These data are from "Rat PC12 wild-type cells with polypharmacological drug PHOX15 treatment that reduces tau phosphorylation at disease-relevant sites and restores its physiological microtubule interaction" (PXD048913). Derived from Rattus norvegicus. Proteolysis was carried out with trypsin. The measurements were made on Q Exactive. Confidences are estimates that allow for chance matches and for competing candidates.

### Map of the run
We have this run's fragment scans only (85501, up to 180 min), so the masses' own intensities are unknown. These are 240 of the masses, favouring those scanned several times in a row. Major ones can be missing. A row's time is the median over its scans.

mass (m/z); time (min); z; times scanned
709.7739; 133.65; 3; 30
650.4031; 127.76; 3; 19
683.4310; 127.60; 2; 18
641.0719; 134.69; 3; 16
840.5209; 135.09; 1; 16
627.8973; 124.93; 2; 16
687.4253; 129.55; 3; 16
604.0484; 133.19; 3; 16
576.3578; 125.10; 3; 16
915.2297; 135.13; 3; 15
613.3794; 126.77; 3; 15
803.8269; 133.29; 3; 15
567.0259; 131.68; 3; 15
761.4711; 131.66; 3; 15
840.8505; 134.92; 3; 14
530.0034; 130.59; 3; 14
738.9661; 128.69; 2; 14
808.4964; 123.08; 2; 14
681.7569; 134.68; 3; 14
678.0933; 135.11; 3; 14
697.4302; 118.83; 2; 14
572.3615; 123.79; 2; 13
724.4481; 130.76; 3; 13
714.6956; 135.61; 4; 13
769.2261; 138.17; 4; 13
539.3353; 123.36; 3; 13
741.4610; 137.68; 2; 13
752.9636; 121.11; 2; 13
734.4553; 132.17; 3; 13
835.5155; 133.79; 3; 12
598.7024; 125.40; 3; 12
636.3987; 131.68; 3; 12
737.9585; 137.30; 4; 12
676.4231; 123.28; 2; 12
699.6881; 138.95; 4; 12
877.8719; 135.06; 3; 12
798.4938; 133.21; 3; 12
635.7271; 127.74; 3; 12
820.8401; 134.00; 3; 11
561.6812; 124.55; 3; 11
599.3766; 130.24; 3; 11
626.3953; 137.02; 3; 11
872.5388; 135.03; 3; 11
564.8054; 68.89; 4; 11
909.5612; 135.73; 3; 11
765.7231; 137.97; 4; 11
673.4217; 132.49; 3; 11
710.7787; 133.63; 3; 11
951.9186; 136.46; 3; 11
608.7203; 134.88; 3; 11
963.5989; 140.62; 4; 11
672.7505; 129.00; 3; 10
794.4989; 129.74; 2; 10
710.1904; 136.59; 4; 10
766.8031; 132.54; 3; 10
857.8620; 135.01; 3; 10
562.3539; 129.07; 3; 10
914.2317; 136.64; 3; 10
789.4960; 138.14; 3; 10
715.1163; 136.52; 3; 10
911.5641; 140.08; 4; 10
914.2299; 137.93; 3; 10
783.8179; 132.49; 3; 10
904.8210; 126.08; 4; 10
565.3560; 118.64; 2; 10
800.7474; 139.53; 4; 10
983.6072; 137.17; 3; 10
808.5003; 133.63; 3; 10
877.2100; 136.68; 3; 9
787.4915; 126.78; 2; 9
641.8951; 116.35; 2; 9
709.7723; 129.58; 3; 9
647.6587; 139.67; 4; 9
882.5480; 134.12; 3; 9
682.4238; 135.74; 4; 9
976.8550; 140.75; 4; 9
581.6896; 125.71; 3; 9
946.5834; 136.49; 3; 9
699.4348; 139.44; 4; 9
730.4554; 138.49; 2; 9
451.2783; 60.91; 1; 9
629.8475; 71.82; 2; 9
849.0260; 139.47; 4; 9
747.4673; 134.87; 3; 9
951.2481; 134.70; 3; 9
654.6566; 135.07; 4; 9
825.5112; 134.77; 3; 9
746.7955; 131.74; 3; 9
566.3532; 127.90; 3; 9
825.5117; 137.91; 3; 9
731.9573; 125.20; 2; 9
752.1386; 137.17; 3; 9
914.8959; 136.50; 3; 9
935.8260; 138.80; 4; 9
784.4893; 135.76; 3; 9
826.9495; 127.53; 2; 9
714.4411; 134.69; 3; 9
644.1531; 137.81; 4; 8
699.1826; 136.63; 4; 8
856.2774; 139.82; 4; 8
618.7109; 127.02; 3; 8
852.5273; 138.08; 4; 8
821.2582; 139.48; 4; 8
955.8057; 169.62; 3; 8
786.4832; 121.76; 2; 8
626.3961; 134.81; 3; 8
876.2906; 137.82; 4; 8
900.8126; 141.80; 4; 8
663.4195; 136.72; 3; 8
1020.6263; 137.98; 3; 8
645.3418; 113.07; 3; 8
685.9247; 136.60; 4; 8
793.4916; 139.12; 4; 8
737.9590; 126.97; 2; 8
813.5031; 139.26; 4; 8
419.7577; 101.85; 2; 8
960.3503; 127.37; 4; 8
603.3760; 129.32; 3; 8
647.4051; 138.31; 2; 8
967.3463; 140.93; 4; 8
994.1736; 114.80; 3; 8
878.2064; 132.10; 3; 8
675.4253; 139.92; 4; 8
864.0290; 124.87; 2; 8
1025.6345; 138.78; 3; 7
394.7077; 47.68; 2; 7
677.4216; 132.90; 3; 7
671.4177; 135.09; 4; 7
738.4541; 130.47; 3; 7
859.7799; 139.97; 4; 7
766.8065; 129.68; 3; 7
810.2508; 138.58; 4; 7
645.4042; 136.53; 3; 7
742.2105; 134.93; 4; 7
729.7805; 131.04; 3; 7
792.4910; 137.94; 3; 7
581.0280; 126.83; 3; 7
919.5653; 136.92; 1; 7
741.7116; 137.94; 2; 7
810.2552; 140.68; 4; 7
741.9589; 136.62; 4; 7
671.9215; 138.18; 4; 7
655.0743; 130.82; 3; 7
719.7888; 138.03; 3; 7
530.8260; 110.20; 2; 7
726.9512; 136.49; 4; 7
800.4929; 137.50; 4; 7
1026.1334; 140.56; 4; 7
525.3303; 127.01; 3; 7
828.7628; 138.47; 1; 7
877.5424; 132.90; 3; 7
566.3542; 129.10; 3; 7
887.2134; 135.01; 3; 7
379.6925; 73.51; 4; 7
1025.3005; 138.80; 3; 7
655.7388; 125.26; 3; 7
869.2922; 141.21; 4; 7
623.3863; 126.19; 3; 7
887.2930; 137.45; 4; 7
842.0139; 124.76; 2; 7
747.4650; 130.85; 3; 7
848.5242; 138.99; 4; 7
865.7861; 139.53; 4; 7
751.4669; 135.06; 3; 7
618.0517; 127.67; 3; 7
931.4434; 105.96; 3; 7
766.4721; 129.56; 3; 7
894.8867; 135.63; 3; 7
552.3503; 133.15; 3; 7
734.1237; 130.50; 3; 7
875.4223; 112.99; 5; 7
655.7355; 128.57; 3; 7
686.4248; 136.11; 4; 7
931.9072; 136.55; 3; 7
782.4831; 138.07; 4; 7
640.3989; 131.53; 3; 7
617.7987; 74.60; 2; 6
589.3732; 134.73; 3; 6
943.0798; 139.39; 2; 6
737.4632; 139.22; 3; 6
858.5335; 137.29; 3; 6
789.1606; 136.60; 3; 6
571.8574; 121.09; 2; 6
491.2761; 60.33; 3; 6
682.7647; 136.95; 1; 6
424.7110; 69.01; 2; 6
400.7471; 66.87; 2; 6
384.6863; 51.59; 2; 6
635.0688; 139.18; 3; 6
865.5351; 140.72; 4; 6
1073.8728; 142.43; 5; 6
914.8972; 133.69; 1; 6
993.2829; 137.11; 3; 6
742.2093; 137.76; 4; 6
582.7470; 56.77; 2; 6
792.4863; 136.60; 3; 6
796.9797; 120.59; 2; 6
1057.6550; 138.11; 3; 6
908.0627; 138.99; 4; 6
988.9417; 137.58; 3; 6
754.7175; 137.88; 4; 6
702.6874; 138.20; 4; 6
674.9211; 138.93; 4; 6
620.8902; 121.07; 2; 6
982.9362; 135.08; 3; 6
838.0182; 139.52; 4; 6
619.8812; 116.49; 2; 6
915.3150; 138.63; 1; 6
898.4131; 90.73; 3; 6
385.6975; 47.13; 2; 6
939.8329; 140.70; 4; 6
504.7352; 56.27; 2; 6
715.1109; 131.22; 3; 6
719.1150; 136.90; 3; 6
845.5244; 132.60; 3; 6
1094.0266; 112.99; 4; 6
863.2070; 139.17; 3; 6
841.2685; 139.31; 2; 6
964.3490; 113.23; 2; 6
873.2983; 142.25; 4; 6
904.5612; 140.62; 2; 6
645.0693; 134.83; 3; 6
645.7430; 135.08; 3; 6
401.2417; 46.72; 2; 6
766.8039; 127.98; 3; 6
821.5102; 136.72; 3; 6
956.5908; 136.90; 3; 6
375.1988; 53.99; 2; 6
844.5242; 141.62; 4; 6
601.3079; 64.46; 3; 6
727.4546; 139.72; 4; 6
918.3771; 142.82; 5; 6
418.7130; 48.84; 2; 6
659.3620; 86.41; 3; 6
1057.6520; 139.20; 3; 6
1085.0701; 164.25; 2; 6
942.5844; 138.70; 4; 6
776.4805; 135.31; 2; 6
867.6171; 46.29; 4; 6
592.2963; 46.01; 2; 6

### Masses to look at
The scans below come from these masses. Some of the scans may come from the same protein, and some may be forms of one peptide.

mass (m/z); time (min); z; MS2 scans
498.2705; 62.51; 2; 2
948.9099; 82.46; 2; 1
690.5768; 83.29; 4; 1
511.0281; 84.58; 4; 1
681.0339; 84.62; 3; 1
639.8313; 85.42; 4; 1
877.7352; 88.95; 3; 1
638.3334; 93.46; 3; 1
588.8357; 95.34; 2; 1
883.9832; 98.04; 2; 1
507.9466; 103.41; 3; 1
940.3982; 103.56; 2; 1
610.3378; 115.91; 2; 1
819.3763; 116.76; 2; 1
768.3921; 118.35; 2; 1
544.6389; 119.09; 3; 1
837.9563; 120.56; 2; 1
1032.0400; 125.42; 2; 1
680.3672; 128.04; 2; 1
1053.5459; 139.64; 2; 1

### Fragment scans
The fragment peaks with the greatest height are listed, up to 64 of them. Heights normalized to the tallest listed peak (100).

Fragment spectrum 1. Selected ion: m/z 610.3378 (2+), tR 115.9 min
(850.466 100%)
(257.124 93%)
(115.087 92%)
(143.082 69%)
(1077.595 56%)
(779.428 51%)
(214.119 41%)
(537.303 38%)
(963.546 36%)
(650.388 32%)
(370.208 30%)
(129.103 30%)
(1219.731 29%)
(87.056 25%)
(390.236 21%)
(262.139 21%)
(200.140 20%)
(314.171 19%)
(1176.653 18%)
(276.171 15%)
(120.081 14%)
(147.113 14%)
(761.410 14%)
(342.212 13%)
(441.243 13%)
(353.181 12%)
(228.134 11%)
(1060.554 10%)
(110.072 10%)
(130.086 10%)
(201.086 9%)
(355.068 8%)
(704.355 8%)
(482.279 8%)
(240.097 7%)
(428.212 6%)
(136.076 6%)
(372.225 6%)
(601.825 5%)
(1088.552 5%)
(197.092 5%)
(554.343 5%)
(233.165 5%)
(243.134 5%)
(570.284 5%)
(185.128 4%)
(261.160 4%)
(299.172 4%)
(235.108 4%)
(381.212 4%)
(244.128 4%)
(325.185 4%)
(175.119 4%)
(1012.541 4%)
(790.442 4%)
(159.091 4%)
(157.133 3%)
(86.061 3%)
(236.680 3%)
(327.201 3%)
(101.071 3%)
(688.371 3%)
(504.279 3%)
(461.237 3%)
Fragment assignments: 850.466 is y7 | 257.124 is b2 | 115.087 is a1 | 143.082 is b1 | 1077.595 is y9 | 779.428 is y6 | 537.303 is y4 | 963.546 is y8 | 650.388 is y5 | 370.208 is b3 | 129.103 is y1-H2O | 87.056 is imm N | 390.236 is y3 | 262.139 is y2 | 200.140 is int(NL-CO) | 314.171 is int(LAE) | 276.171 is int(FK) | 120.081 is imm F | 147.113 is y1 | 761.410 is y6-H2O | 342.212 is a3 | 441.243 is b4 | 353.181 is b3-NH3 | 228.134 is int(NL) | 1060.554 is y9-NH3 | 130.086 is y1-NH3 | 201.086 is int(AE) | 482.279 is y8^2 | 240.097 is b2-NH3 | 428.212 is int(NLAE) | 372.225 is y3-H2O | 601.825 is parent-NH3^2 | 233.165 is int(LF-CO) | 243.134 is int(EL) | 570.284 is b5 | 185.128 is int(LA) | 261.160 is int(LF) | 299.172 is int(NLA) | 381.212 is y6-H2O^2 | 244.128 is y2-H2O | 157.133 is int(LA-CO) | 504.279 is int(LFKD) | 461.237 is int(AELF)
Best hit: [Carbamyl]-VNLAELFKDK
Chance of being right: 80%
From: Peroxiredoxin-5, mitochondrial (Prdx5, Q9R063), if the peptide is right

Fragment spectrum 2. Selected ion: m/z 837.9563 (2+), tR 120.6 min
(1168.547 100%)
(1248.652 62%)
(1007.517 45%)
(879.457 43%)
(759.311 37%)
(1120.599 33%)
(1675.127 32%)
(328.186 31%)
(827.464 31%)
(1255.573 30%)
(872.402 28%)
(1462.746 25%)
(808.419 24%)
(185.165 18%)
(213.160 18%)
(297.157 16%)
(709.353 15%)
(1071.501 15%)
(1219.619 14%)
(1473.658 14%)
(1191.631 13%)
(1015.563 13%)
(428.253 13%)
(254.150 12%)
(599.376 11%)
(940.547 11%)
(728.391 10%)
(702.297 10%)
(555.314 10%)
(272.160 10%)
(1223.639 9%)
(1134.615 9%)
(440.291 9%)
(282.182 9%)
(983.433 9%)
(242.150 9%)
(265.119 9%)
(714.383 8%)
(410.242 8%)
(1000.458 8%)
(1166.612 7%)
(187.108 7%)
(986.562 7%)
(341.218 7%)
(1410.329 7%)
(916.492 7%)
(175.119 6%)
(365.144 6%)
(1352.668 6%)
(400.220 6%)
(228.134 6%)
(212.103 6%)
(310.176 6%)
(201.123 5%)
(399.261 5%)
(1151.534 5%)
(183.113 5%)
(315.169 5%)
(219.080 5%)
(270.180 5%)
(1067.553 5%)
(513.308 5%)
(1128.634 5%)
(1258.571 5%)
Fragment assignments: 1248.652 is y11 | 1007.517 is y8 | 879.457 is y7 | 1120.599 is y9 | 328.186 is b3 | 1462.746 is y13 | 808.419 is y6 | 185.165 is a2 | 213.160 is b2 | 709.353 is y5 | 1191.631 is y10 | 555.314 is b6 | 242.150 is int(GAL) | 341.218 is int(VGAL) | 175.119 is y1 | 400.220 is y3-NH3 | 228.134 is int(VGA) | 310.176 is b3-H2O
Best hit: VLDVGALQAVYELER
Chance of being right: 99%
From: DNA-directed RNA polymerase I subunit RPA1 (Polr1a, O54889)
Probable second peptide in the scan: ISALQSAGVIVSMSPAQLGTC[Carbamidomethyl]MYK (3+, m/z 838.09): 201.123 is b2 | 272.160 is b3 | 702.297 is y5 | 728.391 is b8 | 759.311 is y6 | 827.464 is b9 | 872.402 is y7 | 940.547 is b10 | 1000.458 is y8 | 1071.501 is y9 | 1168.547 is y10 | 1255.573 is y11 | 1473.658 is y13

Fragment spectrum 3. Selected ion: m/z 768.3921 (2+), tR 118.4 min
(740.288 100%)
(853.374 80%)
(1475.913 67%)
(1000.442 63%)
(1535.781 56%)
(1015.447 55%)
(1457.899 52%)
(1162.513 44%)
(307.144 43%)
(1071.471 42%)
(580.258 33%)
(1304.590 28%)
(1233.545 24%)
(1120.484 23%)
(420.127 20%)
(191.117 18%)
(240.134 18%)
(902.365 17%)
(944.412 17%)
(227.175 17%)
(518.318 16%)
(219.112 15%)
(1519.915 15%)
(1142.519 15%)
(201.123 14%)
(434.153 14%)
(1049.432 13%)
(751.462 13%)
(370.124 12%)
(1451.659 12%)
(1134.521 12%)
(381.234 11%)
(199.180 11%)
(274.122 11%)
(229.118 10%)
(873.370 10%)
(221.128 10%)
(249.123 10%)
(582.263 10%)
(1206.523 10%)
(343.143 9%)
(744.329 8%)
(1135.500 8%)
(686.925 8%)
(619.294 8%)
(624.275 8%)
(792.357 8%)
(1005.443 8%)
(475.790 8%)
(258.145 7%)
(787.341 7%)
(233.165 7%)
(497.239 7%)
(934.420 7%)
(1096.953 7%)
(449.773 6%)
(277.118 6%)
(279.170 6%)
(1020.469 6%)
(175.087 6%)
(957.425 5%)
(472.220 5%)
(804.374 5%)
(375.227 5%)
Fragment assignments: none
Best hit: no reliable match
Seems to contain ions of: IDYGTGHEAAFAAFLC[Carbamidomethyl]C[Carbamidomethyl]LC[Carbamidomethyl]K (3+, m/z 768.68): 229.118 is b2 | 307.144 is y2 | 580.258 is y4 | 740.288 is y5 | 744.329 is b7 | 853.374 is y6 | 873.370 is b8 | 944.412 is b9 | 1000.442 is y7 | 1015.447 is b10 | 1142.519 is y9 | 1162.513 is b11 | 1304.590 is b13 | 1451.659 is b14

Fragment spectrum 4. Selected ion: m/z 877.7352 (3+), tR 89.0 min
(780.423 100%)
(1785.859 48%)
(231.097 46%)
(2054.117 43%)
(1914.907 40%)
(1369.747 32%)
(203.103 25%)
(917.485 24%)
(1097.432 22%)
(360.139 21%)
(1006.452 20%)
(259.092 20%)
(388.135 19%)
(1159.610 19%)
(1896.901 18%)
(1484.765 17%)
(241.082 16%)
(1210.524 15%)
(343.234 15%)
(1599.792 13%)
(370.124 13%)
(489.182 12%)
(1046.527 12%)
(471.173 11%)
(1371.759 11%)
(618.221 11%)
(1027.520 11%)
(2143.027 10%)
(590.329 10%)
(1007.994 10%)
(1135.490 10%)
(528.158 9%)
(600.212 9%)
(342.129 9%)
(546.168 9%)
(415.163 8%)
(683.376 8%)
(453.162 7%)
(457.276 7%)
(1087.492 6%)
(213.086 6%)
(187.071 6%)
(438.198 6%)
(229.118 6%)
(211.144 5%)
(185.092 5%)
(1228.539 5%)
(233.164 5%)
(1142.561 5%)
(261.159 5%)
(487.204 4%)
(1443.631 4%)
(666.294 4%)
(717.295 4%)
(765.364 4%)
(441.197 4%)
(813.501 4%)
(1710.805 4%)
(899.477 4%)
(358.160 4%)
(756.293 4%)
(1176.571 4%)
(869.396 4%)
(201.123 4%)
Fragment assignments: 780.423 is y7 | 1785.859 is y16 | 231.097 is b2 | 1914.907 is y17 | 1369.747 is y12 | 203.103 is a2 | 917.485 is y8 | 360.139 is b3 | 259.092 is int(EE) | 388.135 is int(EEE) | 1159.610 is y10 | 1896.901 is y17-H2O | 1484.765 is y13 | 241.082 is int(EE-H2O) | 343.234 is y3 | 1599.792 is y14 | 370.124 is int(EEE-H2O) | 489.182 is b4 | 1046.527 is y9 | 471.173 is b4-H2O | 618.221 is b5 | 2143.027 is y19 | 590.329 is int(PILEH) | 600.212 is b5-H2O | 342.129 is b3-H2O | 683.376 is y6 | 457.276 is y4 | 213.086 is b2-H2O | 187.071 is int(EG) | 438.198 is int(PPEN) | 229.118 is int(EV) | 211.144 is int(PI) | 487.204 is int(EEEV) | 717.295 is b6 | 441.197 is int(DDPI) | 899.477 is y8-H2O | 358.160 is int(EEV) | 201.123 is int(EV-CO)
Best hit: TEEEEVEGEDDPILEHPPENPVK
Chance of being right: 99%
From: Protein IMPACT (Impact, Q5GFD9)

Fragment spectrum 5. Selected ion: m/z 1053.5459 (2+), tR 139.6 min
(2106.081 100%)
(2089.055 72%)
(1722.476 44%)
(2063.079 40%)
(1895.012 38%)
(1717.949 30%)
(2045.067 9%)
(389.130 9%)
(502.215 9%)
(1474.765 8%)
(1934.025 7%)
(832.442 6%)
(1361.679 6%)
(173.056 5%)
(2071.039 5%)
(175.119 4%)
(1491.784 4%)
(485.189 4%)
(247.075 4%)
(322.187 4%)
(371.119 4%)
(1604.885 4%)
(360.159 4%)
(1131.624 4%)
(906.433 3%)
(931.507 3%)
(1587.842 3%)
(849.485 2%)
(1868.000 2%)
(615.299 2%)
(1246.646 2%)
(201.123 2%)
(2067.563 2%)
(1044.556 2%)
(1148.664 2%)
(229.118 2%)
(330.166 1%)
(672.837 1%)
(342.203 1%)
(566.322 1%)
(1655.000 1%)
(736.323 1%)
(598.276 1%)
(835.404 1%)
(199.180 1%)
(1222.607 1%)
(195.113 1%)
Fragment assignments: 2106.081 is parent | 1717.949 is y15 | 389.130 is b3 | 502.215 is b4 | 1474.765 is y13-NH3 | 1934.025 is y17 | 832.442 is y7-NH3 | 1361.679 is y12-NH3 | 173.056 is b1 | 175.119 is y1 | 1491.784 is y13 | 371.119 is b3-H2O | 1604.885 is y14 | 1131.624 is y10-NH3 | 931.507 is y8-NH3 | 1587.842 is y14-NH3 | 849.485 is y7 | 615.299 is b5 | 1246.646 is y11-NH3 | 1044.556 is parent-H2O^2 | 1148.664 is y10 | 330.166 is int(TDL) | 342.203 is int(DLL) | 566.322 is y10-NH3^2
Best hit: [Carbamyl]-ETDLLLDDSLVSLFGNRR
Chance of being right: 40%
From: Peroxiredoxin-5, mitochondrial (Prdx5, Q9R063), if the peptide is right

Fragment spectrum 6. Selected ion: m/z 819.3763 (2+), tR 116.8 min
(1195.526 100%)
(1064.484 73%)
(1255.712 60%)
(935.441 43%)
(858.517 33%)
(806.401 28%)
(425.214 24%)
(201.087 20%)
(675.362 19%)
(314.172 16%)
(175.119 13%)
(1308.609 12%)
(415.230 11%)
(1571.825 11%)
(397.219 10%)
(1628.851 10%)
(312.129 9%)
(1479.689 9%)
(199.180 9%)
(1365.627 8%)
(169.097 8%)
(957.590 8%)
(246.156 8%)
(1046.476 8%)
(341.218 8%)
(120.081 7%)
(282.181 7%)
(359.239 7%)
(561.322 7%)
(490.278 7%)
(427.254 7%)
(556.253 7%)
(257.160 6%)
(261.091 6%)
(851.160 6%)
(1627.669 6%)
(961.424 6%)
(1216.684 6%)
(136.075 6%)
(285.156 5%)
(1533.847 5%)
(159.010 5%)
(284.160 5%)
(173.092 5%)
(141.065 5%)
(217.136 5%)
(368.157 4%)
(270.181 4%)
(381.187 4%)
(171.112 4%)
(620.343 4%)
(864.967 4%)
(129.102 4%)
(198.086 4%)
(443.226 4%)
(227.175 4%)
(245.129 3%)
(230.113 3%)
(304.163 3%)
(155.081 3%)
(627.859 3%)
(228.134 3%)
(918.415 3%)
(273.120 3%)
Fragment assignments: 1195.526 is y10 | 1064.484 is y9 | 935.441 is y8 | 806.401 is y7 | 425.214 is b6-H2O | 675.362 is y6 | 175.119 is y1 | 1308.609 is y11 | 415.230 is a6 | 312.129 is b5-H2O | 1479.689 is y14 | 1365.627 is y12 | 246.156 is y2 | 1046.476 is y9-H2O | 359.239 is y3 | 561.322 is y5 | 490.278 is y4 | 556.253 is b7-H2O | 261.091 is int(ME) | 285.156 is int(GGGL) | 141.065 is b2-H2O | 171.112 is int(GL) | 198.086 is b3-H2O | 443.226 is b6 | 228.134 is int(GGL) | 918.415 is y8-NH3 | 273.120 is b4
Best hit: GTGGGLMEEMNAMLAR
Chance of being right: 99%
From: Vasodilator-stimulated phosphoprotein (Vasp, F7EWC1)
Probable second peptide in the scan: AELLISTVGPEEC[Carbamidomethyl]VVPFLTRPK (3+, m/z 819.11): 201.087 is b2 | 314.172 is b3 | 427.254 is b4 | 858.517 is y7 | 957.590 is y8 | 1216.684 is y10 | 1571.825 is y13 | 1628.851 is y14

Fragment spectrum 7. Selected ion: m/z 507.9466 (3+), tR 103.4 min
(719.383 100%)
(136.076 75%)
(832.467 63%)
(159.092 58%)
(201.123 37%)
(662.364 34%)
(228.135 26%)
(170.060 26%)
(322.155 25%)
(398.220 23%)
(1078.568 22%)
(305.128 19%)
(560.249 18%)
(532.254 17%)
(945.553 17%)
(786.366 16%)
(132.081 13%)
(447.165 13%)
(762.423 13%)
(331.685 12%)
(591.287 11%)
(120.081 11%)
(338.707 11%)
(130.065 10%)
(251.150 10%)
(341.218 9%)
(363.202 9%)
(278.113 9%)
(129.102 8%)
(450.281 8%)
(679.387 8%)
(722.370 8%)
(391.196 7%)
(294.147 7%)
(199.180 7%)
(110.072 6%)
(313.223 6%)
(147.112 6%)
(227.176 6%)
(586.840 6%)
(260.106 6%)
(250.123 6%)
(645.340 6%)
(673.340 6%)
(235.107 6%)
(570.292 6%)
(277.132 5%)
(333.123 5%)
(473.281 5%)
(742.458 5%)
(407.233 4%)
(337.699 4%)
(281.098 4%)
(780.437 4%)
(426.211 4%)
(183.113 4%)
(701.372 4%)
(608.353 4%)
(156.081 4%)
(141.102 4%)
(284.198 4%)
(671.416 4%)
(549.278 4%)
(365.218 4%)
Fragment assignments: 719.383 is y6 | 136.076 is imm Y | 832.467 is y7 | 159.092 is imm W | 662.364 is y5 | 228.135 is int(GGI) | 322.155 is a2 | 945.553 is y8 | 331.685 is y5^2 | 120.081 is imm F | 341.218 is int(GGIL) | 278.113 is int(YGG) | 129.102 is y1-H2O | 450.281 is y3 | 391.196 is int(YGGI) | 199.180 is int(IL-CO) | 147.112 is y1 | 227.176 is int(IL) | 586.840 is y11^2 | 645.340 is y5-NH3 | 473.281 is y8^2 | 426.211 is int(GPDR) | 701.372 is y6-H2O | 284.198 is int(GIL)
Best hit: WYGGILLGPDRFK
Chance of being right: 99%
From: Protein IMPACT (Impact, Q5GFD9)

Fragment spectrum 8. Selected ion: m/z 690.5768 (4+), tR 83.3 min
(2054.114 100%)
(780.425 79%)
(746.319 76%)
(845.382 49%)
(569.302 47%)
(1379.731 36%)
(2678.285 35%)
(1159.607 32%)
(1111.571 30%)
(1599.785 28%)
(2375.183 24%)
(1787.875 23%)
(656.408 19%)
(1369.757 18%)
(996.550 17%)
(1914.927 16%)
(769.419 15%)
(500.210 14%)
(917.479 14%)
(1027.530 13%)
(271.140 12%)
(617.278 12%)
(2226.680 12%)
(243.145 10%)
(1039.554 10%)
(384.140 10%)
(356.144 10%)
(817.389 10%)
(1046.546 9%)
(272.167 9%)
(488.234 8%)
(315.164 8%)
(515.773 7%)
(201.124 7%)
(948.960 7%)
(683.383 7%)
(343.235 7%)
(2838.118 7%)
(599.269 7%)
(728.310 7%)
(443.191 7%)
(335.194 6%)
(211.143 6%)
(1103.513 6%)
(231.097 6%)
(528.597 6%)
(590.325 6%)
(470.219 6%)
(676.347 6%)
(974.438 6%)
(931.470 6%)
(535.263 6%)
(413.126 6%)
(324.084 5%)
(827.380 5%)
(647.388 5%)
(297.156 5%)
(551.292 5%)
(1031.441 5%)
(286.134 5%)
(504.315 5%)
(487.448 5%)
Compared with scan 4, the neutral mass is about 128.09 Da heavier. The peaks in common include that scan's y6, y7, y8, y9, y10, y12, y14 and y17. Moved by the same mass: that scan's b3 to 488.234 (b4 here), b4 to 617.278 (b5 here), b5 to 746.319 (b6 here), b6 to 845.382 (b7 here).
Fragment assignments: 780.425 is y7 | 746.319 is b6 | 845.382 is b7 | 569.302 is y5-NH3 | 1159.607 is y10 | 1599.785 is y14 | 1369.757 is y12 | 1914.927 is y17 | 917.479 is y8 | 617.278 is b5 | 817.389 is a7 | 1046.546 is y9 | 488.234 is b4 | 948.960 is y17-H2O^2 | 683.383 is y6 | 343.235 is y3 | 599.269 is b5-H2O | 728.310 is b6-H2O | 211.143 is int(PI) | 231.097 is int(TE) | 470.219 is b4-H2O | 974.438 is b8 | 827.380 is b7-H2O | 1031.441 is b9
Best hit: KTEEEEVEGEDDPILEHPPENPVK
Chance of being right: 99%
From: Protein IMPACT (Impact, Q5GFD9)

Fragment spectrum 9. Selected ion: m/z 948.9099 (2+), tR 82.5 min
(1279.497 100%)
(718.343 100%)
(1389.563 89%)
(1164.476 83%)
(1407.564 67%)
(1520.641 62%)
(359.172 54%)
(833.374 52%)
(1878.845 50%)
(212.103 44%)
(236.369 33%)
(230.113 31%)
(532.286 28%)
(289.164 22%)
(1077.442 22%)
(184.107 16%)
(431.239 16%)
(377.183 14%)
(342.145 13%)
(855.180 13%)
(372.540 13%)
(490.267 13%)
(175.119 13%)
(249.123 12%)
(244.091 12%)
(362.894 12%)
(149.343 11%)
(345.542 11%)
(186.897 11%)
Fragment assignments: 1279.497 is y13 | 718.343 is y8 | 1389.563 is y14-H2O | 1164.476 is y12 | 1407.564 is y14 | 1520.641 is y15 | 359.172 is b3-H2O | 833.374 is y9 | 212.103 is b2-H2O | 230.113 is b2 | 532.286 is y6 | 289.164 is y3 | 1077.442 is y11 | 431.239 is y5 | 377.183 is b3 | 490.267 is b4 | 175.119 is y1 | 249.123 is int(TF) | 244.091 is int(QD)
Best hit: QTFLQDSEDDGETAAGGR
Chance of being right: 99%
From: Protein IMPACT (Impact, Q5GFD9)

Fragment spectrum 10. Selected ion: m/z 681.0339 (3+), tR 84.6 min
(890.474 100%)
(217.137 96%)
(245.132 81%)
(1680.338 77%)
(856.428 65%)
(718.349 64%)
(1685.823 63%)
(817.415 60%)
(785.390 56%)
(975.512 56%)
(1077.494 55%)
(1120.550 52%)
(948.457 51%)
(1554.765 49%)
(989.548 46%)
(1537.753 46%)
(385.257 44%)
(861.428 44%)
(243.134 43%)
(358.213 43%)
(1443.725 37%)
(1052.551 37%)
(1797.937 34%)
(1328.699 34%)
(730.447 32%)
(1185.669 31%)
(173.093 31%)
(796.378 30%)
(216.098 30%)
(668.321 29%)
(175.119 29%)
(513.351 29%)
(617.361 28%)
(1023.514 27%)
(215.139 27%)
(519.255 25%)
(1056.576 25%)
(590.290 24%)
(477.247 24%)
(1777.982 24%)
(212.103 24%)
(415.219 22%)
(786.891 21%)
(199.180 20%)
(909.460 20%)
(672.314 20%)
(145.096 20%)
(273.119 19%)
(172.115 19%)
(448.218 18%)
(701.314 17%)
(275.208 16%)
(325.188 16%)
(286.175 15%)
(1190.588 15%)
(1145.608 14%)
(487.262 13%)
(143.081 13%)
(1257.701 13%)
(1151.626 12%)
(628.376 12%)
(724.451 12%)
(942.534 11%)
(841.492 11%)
Fragment assignments: 890.474 is y7 | 856.428 is b8 | 785.390 is b7 | 989.548 is y8 | 1052.551 is b10 | 730.447 is y6 | 1185.669 is y10 | 617.361 is y5 | 477.247 is b9^2 | 672.314 is b6 | 275.208 is y2 | 1151.626 is b11
Best hit: STFQAHLAPVVC[Carbamidomethyl]IDQVKK
Chance of being right: 99%
From: Protein IMPACT (Impact, Q5GFD9)
Probable second peptide in the scan: TALEMVQAAGTDR (2+, m/z 681.84): 173.093 is b2 | 175.119 is y1 | 286.175 is b3 | 415.219 is b4 | 448.218 is y4 | 519.255 is y5 | 590.290 is y6 | 718.349 is y7 | 817.415 is y8 | 948.457 is y9 | 1077.494 is y10 | 1190.588 is y11

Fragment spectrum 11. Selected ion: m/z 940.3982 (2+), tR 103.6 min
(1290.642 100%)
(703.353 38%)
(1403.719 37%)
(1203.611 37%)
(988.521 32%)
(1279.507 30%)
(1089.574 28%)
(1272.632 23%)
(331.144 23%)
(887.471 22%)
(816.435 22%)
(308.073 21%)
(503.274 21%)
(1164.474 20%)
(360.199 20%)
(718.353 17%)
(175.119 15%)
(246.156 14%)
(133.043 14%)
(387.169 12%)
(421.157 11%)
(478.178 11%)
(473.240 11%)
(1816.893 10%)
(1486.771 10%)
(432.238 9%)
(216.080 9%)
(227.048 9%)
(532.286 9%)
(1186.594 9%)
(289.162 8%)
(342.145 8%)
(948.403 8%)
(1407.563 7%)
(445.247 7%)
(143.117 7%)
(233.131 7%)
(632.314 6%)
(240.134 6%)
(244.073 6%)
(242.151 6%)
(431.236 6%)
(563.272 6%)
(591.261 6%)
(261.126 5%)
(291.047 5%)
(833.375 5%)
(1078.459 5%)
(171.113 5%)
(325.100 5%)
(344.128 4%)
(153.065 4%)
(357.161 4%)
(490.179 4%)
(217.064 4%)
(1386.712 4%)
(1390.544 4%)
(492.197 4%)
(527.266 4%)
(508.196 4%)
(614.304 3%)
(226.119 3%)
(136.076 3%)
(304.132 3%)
Relative to scan 9, this peptide measures about 17.02 Da lighter. Recurring here: scan 9's y3, y5, y6, y8, y9, y12, y13 and y14. Moved by the same mass: scan 9's b4 to 473.240.
Fragment assignments: 1279.507 is y13 | 1164.474 is y12 | 360.199 is y4 | 718.353 is y8 | 175.119 is y1 | 473.240 is b4 | 532.286 is y6 | 289.162 is y3 | 342.145 is b3-H2O | 948.403 is y10 | 1407.563 is y14 | 445.247 is a4 | 431.236 is y5 | 833.375 is y9 | 1390.544 is y14-NH3
Best hit: [Gln->pyro-Glu]-QTFLQDSEDDGETAAGGR
Chance of being right: 99%
From: Protein IMPACT (Impact, Q5GFD9)
Probable second peptide in the scan: AVC[Carbamidomethyl]M[Oxidation]LSNTTAIAEAWAR (2+, m/z 940.95): 171.113 is b2 | 246.156 is y2 | 331.144 is b3 | 432.238 is y3 | 478.178 is b4 | 503.274 is y4 | 591.261 is b5 | 632.314 is y5 | 703.353 is y6 | 816.435 is y7 | 887.471 is y8 | 988.521 is y9 | 1089.574 is y10 | 1203.611 is y11 | 1290.642 is y12

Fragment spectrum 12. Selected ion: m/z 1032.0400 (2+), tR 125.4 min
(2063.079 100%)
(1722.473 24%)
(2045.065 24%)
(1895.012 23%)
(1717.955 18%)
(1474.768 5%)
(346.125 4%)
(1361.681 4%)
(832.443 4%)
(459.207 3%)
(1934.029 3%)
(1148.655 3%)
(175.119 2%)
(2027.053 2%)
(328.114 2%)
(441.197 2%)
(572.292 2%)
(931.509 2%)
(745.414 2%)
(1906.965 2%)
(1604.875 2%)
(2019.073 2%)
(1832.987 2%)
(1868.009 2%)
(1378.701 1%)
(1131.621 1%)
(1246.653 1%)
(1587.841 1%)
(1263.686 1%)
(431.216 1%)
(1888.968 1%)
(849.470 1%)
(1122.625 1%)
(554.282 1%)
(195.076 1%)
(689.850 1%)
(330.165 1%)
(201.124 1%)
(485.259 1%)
Fragment assignments: 2063.079 is parent | 1717.955 is y15 | 1474.768 is y13-NH3 | 346.125 is b3 | 1361.681 is y12-NH3 | 832.443 is y7-NH3 | 459.207 is b4 | 1934.029 is y17 | 1148.655 is y10 | 175.119 is y1 | 328.114 is b3-H2O | 441.197 is b4-H2O | 572.292 is b5 | 931.509 is y8-NH3 | 745.414 is y6-NH3 | 1604.875 is y14 | 1832.987 is y16 | 1378.701 is y12 | 1131.621 is y10-NH3 | 1246.653 is y11-NH3 | 1587.841 is y14-NH3 | 1263.686 is y11 | 431.216 is a4 | 1888.968 is b17 | 849.470 is y7 | 554.282 is b5-H2O | 689.850 is y12^2 | 330.165 is int(TDL) | 485.259 is y4-NH3
Best hit: ETDLLLDDSLVSLFGNRR
Chance of being right: 99%
From: Peroxiredoxin-5, mitochondrial (Prdx5, Q9R063)

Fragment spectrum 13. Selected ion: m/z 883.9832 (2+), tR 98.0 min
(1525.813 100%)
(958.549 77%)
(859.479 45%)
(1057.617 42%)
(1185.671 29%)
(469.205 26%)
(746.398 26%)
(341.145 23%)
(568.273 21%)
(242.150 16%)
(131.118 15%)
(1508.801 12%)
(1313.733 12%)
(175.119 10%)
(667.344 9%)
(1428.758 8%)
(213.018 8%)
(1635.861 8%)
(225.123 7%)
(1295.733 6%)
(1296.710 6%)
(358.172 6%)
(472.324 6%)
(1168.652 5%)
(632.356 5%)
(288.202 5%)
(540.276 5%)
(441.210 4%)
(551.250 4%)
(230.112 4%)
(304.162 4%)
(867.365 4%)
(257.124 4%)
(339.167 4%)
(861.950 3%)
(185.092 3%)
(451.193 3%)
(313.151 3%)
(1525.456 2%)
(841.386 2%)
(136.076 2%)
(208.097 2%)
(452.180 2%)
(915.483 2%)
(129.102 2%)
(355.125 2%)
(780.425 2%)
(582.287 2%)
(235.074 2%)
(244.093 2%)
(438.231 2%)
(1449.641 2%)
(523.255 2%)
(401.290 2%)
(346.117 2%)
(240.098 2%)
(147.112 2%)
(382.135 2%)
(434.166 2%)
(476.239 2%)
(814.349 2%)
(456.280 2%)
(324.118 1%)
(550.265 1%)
Fragment assignments: 1525.813 is y13 | 958.549 is y8 | 859.479 is y7 | 1057.617 is y9 | 1185.671 is y10 | 469.205 is int(QPDQ) | 746.398 is y6 | 341.145 is int(QPD) | 568.273 is int(PDQQV) | 242.150 is b2 | 1508.801 is y13-NH3 | 1313.733 is y11 | 175.119 is y1 | 667.344 is int(PDQQVV) | 1428.758 is y12 | 1635.861 is y14-H2O | 225.123 is b2-NH3 | 1296.710 is y11-NH3 | 472.324 is y4 | 1168.652 is y10-NH3 | 632.356 is y5 | 288.202 is y2 | 257.124 is int(QQ) | 582.287 is b5 | 244.093 is int(DQ) | 401.290 is y3 | 346.117 is int(NC[Carbamidomethyl]A)
Best hit: LQPDQQVVINC[Carbamidomethyl]AIIR
Chance of being right: 99%
From: Vasodilator-stimulated phosphoprotein (Vasp, F7EWC1)

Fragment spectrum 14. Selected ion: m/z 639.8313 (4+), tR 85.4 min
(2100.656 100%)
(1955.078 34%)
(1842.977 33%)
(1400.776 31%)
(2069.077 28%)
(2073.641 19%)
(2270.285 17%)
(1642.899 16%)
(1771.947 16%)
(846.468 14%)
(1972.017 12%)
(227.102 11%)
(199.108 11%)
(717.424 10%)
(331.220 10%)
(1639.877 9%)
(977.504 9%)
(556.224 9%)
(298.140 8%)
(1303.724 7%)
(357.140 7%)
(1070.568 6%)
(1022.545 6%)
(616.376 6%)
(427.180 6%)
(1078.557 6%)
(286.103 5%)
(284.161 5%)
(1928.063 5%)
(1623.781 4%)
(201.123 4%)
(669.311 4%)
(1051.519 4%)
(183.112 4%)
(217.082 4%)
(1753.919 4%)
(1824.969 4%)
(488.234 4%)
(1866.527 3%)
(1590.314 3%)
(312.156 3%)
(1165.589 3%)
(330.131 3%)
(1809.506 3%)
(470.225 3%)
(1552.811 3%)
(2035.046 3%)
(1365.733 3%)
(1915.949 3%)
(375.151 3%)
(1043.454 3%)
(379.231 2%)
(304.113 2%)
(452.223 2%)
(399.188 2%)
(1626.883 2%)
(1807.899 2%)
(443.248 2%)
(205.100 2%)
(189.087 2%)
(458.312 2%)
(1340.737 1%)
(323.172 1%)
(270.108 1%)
Fragment assignments: 1842.977 is y17 | 1400.776 is y13 | 2069.077 is y19 | 1642.899 is y15 | 1771.947 is y16 | 1972.017 is y18 | 331.220 is y2 | 977.504 is y18-H2O^2 | 556.224 is int(PEAEE) | 298.140 is int(APE) | 1303.724 is y12 | 1070.568 is y20^2 | 1022.545 is y9 | 427.180 is int(PEAE) | 286.103 is int(SES-H2O) | 201.123 is b2 | 669.311 is int(PEAEEL) | 183.112 is b2-H2O | 1753.919 is y16-H2O | 1824.969 is y17-H2O | 488.234 is b5 | 312.156 is b3-H2O | 330.131 is int(EAE) | 470.225 is b5-H2O | 375.151 is int(SESA) | 1043.454 is b10 | 379.231 is int(PPIA) | 304.113 is int(SES) | 399.188 is b4-H2O | 443.248 is y8^2
Best hit: ISESAPEAEELPPIAHGAPITDRR
Chance of being right: 99%
From: Protein IMPACT (Impact, Q5GFD9)

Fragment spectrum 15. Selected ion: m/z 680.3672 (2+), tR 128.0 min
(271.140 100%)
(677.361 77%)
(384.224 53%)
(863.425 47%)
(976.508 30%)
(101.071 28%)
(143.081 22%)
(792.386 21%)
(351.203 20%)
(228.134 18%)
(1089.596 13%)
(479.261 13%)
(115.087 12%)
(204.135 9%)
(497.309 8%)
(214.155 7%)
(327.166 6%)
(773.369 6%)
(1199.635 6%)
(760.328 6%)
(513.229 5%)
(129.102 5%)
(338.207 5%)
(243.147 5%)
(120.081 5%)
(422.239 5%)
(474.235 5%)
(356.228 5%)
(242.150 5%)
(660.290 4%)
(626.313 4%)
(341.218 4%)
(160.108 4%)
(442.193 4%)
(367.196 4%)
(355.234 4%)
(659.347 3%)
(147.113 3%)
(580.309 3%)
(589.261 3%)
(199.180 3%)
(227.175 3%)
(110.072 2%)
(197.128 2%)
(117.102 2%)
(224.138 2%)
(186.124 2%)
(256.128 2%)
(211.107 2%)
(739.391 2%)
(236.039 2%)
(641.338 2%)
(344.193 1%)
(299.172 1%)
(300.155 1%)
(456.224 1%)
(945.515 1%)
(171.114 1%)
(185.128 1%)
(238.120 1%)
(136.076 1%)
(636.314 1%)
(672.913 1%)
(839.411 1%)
Fragment assignments: 271.140 is b2 | 677.361 is y7 | 384.224 is b3 | 863.425 is y9 | 976.508 is y10 | 101.071 is imm Q | 143.081 is b1 | 792.386 is y8 | 351.203 is y3 | 1089.596 is y11 | 479.261 is y5 | 115.087 is a1 | 204.135 is y2 | 497.309 is b4 | 214.155 is int(QL-CO) | 327.166 is int(PTGA) | 1199.635 is y12-H2O | 129.102 is y1-H2O | 243.147 is a2 | 120.081 is imm F | 422.239 is y4 | 474.235 is int(PTGAF) | 356.228 is a3 | 242.150 is int(QL) | 367.196 is b3-NH3 | 355.234 is int(QLL) | 659.347 is y7-H2O | 147.113 is y1 | 580.309 is y6 | 199.180 is int(LL-CO) | 227.175 is int(LL) | 186.124 is y2-H2O | 256.128 is int(PTG) | 300.155 is int(LAD) | 185.128 is int(LA) | 238.120 is int(PTG-H2O)
Best hit: [Carbamyl]-VQLLADPTGAFGK
Chance of being right: 90%
From: Peroxiredoxin-5, mitochondrial (Prdx5, Q9R063)

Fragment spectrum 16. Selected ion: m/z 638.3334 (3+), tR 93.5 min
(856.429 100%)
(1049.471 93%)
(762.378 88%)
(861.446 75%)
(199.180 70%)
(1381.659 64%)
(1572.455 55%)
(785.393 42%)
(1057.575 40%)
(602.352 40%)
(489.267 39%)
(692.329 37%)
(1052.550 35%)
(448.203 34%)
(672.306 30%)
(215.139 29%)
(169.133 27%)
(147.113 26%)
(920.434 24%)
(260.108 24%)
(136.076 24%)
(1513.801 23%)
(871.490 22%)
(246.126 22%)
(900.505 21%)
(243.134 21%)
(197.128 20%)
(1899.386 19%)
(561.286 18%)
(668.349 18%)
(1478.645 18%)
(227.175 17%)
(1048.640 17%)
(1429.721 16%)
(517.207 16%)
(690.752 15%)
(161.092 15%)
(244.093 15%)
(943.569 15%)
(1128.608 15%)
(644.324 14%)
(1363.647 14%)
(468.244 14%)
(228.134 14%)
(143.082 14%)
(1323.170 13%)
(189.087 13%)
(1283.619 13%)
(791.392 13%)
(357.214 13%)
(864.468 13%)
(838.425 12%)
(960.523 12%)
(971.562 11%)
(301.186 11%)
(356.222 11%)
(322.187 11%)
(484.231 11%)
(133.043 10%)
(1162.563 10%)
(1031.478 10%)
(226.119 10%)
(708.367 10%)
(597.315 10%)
Compared with scan 10, the neutral mass is about 128.10 Da lighter. Shared peaks include scan 10's b6, b7, b8 and b10. Shifted by that mass: that scan's y5 to 489.267 (y4 here), y6 to 602.352 (y5 here), y7 to 762.378 (y6 here), y8 to 861.446 (y7 here), y10 to 1057.575 (y9 here).
Fragment assignments: 856.429 is b8 | 762.378 is y6 | 861.446 is y7 | 785.393 is b7 | 1057.575 is y9 | 602.352 is y5 | 489.267 is y4 | 1052.550 is b10 | 672.306 is b6 | 147.113 is y1 | 517.207 is int(C[Carbamidomethyl]IDQ) | 161.092 is a2 | 1128.608 is y10 | 468.244 is b9-H2O^2 | 189.087 is b2 | 357.214 is y3-NH3 | 838.425 is b8-H2O | 960.523 is y8 | 322.187 is int(AHL) | 484.231 is int(FQAH) | 133.043 is imm C(cam)
Best hit: STFQAHLAPVVC[Carbamidomethyl]IDQVK
Chance of being right: 99%
From: Protein IMPACT (Impact, Q5GFD9)
Probable second peptide in the scan: LIEEVMIGEDK (2+, m/z 638.33): 227.175 is b2 | 448.203 is y4 | 561.286 is y5 | 692.329 is y6 | 791.392 is y7 | 920.434 is y8 | 1162.563 is y10

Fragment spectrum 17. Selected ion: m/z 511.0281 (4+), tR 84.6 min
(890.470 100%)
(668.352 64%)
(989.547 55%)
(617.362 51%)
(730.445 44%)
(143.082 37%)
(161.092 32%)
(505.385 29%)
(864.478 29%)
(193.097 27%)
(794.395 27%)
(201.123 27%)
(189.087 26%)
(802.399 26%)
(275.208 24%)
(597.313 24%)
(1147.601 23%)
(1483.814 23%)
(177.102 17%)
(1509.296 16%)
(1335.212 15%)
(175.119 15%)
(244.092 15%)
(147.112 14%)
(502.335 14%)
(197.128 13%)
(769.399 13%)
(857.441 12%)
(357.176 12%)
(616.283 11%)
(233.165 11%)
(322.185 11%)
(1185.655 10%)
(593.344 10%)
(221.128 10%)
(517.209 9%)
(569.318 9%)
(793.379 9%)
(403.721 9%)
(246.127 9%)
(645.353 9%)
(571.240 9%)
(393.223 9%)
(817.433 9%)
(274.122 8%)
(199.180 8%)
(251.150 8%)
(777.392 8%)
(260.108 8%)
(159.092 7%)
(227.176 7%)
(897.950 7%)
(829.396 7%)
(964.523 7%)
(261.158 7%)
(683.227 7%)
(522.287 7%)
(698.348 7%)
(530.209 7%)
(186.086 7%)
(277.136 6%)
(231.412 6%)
Same neutral mass as scan 10, in a different charge state and at about the same time. Recurring here: scan 10's y2, y5, y6, y7, y8 and y10.
Fragment assignments: 890.470 is y7 | 989.547 is y8 | 617.362 is y5 | 730.445 is y6 | 161.092 is a2 | 189.087 is b2 | 275.208 is y2 | 147.112 is y1 | 502.335 is y4 | 357.176 is int(IDQ) | 322.185 is int(AHL) | 1185.655 is y10 | 517.209 is int(C[Carbamidomethyl]IDQ) | 569.318 is y15^3 | 393.223 is int(AHLA)
Best hit: STFQAHLAPVVC[Carbamidomethyl]IDQVKK
Chance of being right: 99%
From: Protein IMPACT (Impact, Q5GFD9)

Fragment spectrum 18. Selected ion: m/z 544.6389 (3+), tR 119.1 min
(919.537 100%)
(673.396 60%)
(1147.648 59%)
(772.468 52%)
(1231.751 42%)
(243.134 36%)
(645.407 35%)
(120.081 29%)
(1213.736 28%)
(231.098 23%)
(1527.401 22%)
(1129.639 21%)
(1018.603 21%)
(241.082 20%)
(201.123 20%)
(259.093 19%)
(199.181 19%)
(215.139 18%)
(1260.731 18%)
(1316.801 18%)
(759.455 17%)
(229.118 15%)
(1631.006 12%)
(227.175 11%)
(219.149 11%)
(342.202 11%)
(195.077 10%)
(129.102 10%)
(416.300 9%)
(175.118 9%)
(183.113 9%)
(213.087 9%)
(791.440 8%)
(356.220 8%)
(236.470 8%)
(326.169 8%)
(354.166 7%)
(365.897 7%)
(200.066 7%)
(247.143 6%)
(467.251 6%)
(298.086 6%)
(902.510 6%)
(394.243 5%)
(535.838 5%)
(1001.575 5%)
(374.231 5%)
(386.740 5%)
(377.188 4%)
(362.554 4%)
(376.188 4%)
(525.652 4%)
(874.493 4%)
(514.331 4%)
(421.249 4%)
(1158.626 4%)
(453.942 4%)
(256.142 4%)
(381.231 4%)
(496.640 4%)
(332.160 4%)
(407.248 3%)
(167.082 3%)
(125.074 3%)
Fragment assignments: 919.537 is y7 | 673.396 is y5 | 1147.648 is y9 | 772.468 is y6 | 243.134 is int(EI) | 120.081 is imm F | 231.098 is a2 | 1129.639 is y9-H2O | 1018.603 is y8 | 241.082 is b2-H2O | 201.123 is int(EV-CO) | 259.093 is b2 | 199.181 is int(II-CO) | 215.139 is int(EI-CO) | 1260.731 is y10 | 229.118 is int(EV) | 227.175 is int(II) | 219.149 is int(VF-CO) | 342.202 is int(IEV) | 129.102 is y1-H2O | 416.300 is y3 | 356.220 is int(EII) | 354.166 is b3-H2O | 247.143 is int(VF) | 467.251 is b4-H2O | 902.510 is y7-NH3 | 1001.575 is y8-NH3 | 386.740 is y6^2 | 376.188 is int(EVF)
Best hit: EEIIEVFVQELRK
Chance of being right: 99%
From: Vasodilator-stimulated phosphoprotein (Vasp, F7EWC1)

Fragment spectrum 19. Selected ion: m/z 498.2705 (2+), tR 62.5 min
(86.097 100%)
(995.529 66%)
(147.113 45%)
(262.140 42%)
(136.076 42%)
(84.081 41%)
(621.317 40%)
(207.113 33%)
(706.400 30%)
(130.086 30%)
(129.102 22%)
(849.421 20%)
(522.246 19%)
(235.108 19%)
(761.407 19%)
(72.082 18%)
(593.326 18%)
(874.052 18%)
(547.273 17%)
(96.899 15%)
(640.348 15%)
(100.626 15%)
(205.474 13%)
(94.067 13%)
Fragment assignments: 86.097 is imm L/I | 995.529 is parent | 147.113 is y1 | 262.140 is y2 | 84.081 is imm K-NH3 | 621.317 is b5 | 207.113 is int(FS-CO) | 130.086 is y1-NH3 | 129.102 is y1-H2O | 849.421 is b7 | 522.246 is b4 | 235.108 is int(FS) | 72.082 is imm V | 593.326 is a5
Best hit: RFSMVIDK
Chance of being right: 98%
From: Peroxiredoxin-5, mitochondrial (Prdx5, Q9R063)

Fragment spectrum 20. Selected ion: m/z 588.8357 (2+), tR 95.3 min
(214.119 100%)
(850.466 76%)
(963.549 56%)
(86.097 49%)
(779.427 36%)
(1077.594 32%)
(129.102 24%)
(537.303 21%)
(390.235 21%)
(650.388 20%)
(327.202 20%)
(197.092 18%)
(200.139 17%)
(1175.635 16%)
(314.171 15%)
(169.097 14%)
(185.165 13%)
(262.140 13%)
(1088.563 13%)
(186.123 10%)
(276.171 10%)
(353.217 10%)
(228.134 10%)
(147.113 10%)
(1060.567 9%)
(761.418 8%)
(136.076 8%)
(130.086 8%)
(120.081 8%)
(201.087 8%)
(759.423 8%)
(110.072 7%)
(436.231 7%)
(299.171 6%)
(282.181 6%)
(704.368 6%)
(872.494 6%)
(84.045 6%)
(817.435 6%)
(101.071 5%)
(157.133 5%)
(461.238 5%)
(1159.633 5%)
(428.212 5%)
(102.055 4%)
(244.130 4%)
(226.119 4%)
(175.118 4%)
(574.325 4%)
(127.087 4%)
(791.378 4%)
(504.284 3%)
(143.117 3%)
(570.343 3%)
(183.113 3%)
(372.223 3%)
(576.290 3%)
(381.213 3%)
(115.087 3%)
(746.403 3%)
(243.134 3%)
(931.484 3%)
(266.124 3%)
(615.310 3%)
Fragment assignments: 214.119 is b2 | 850.466 is y7 | 963.549 is y8 | 86.097 is imm L/I | 779.427 is y6 | 1077.594 is y9 | 129.102 is y1-H2O | 537.303 is y4 | 390.235 is y3 | 650.388 is y5 | 327.202 is b3 | 197.092 is b2-NH3 | 200.139 is int(NL-CO) | 314.171 is int(LAE) | 262.140 is y2 | 186.123 is a2 | 276.171 is int(FK) | 228.134 is int(NL) | 147.113 is y1 | 1060.567 is y9-NH3 | 761.418 is y6-H2O | 130.086 is y1-NH3 | 120.081 is imm F | 201.087 is int(AE) | 299.171 is int(NLA) | 84.045 is imm E-H2O | 461.238 is int(AELF) | 428.212 is int(NLAE) | 102.055 is imm E | 244.130 is y2-H2O | 504.284 is int(LFKD) | 372.223 is y3-H2O | 381.213 is b4-NH3 | 243.134 is int(EL)
Best hit: VNLAELFKDK
Chance of being right: 99%
From: Peroxiredoxin-5, mitochondrial (Prdx5, Q9R063)

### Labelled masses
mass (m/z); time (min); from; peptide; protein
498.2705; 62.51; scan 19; RFSMVIDK; Prdx5
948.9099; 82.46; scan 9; QTFLQDSEDDGETAAGGR; Impact
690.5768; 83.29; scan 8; KTEEEEVEGEDDPILEHPPENPVK; Impact
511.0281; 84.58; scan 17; STFQAHLAPVVC[Carbamidomethyl]IDQVKK; Impact
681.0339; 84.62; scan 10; STFQAHLAPVVC[Carbamidomethyl]IDQVKK; Impact
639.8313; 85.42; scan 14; ISESAPEAEELPPIAHGAPITDRR; Impact
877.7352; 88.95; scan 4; TEEEEVEGEDDPILEHPPENPVK; Impact
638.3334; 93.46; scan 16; STFQAHLAPVVC[Carbamidomethyl]IDQVK; Impact
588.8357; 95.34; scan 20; VNLAELFKDK; Prdx5
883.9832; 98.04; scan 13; LQPDQQVVINC[Carbamidomethyl]AIIR; Vasp
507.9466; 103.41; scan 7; WYGGILLGPDRFK; Impact
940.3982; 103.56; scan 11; [Gln->pyro-Glu]-QTFLQDSEDDGETAAGGR; Impact
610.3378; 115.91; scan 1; [Carbamyl]-VNLAELFKDK (uncertain); Prdx5, if the peptide is right
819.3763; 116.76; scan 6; GTGGGLMEEMNAMLAR; Vasp
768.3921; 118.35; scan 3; unknown; -
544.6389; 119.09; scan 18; EEIIEVFVQELRK; Vasp
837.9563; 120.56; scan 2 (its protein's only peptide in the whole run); VLDVGALQAVYELER; Polr1a (rests on one peptide)
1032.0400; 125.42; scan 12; ETDLLLDDSLVSLFGNRR; Prdx5
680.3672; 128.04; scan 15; [Carbamyl]-VQLLADPTGAFGK; Prdx5
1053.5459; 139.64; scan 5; [Carbamyl]-ETDLLLDDSLVSLFGNRR (only a guess); Prdx5, if the peptide is right

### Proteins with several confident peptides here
- Scans 4, 7, 8, 9, 10, 11, 14, 16 and 17: 7 peptides of Protein IMPACT (Impact, Q5GFD9). These scans cover residues 129-152, 158-199, 228-245 and 265-277 of its 317 residues.
- Scans 6, 13 and 18: 3 peptides of Vasodilator-stimulated phosphoprotein (Vasp, F7EWC1). These scans cover residues 129-143, 329-344 and 435-447 of its 451 residues.
- Scans 12, 15, 19 and 20: 4 peptides of Peroxiredoxin-5, mitochondrial (Prdx5, Q9R063). These scans cover residues 75-84, 146-176 and 179-186 of its 213 residues. Scans 1 and 5 may belong here too.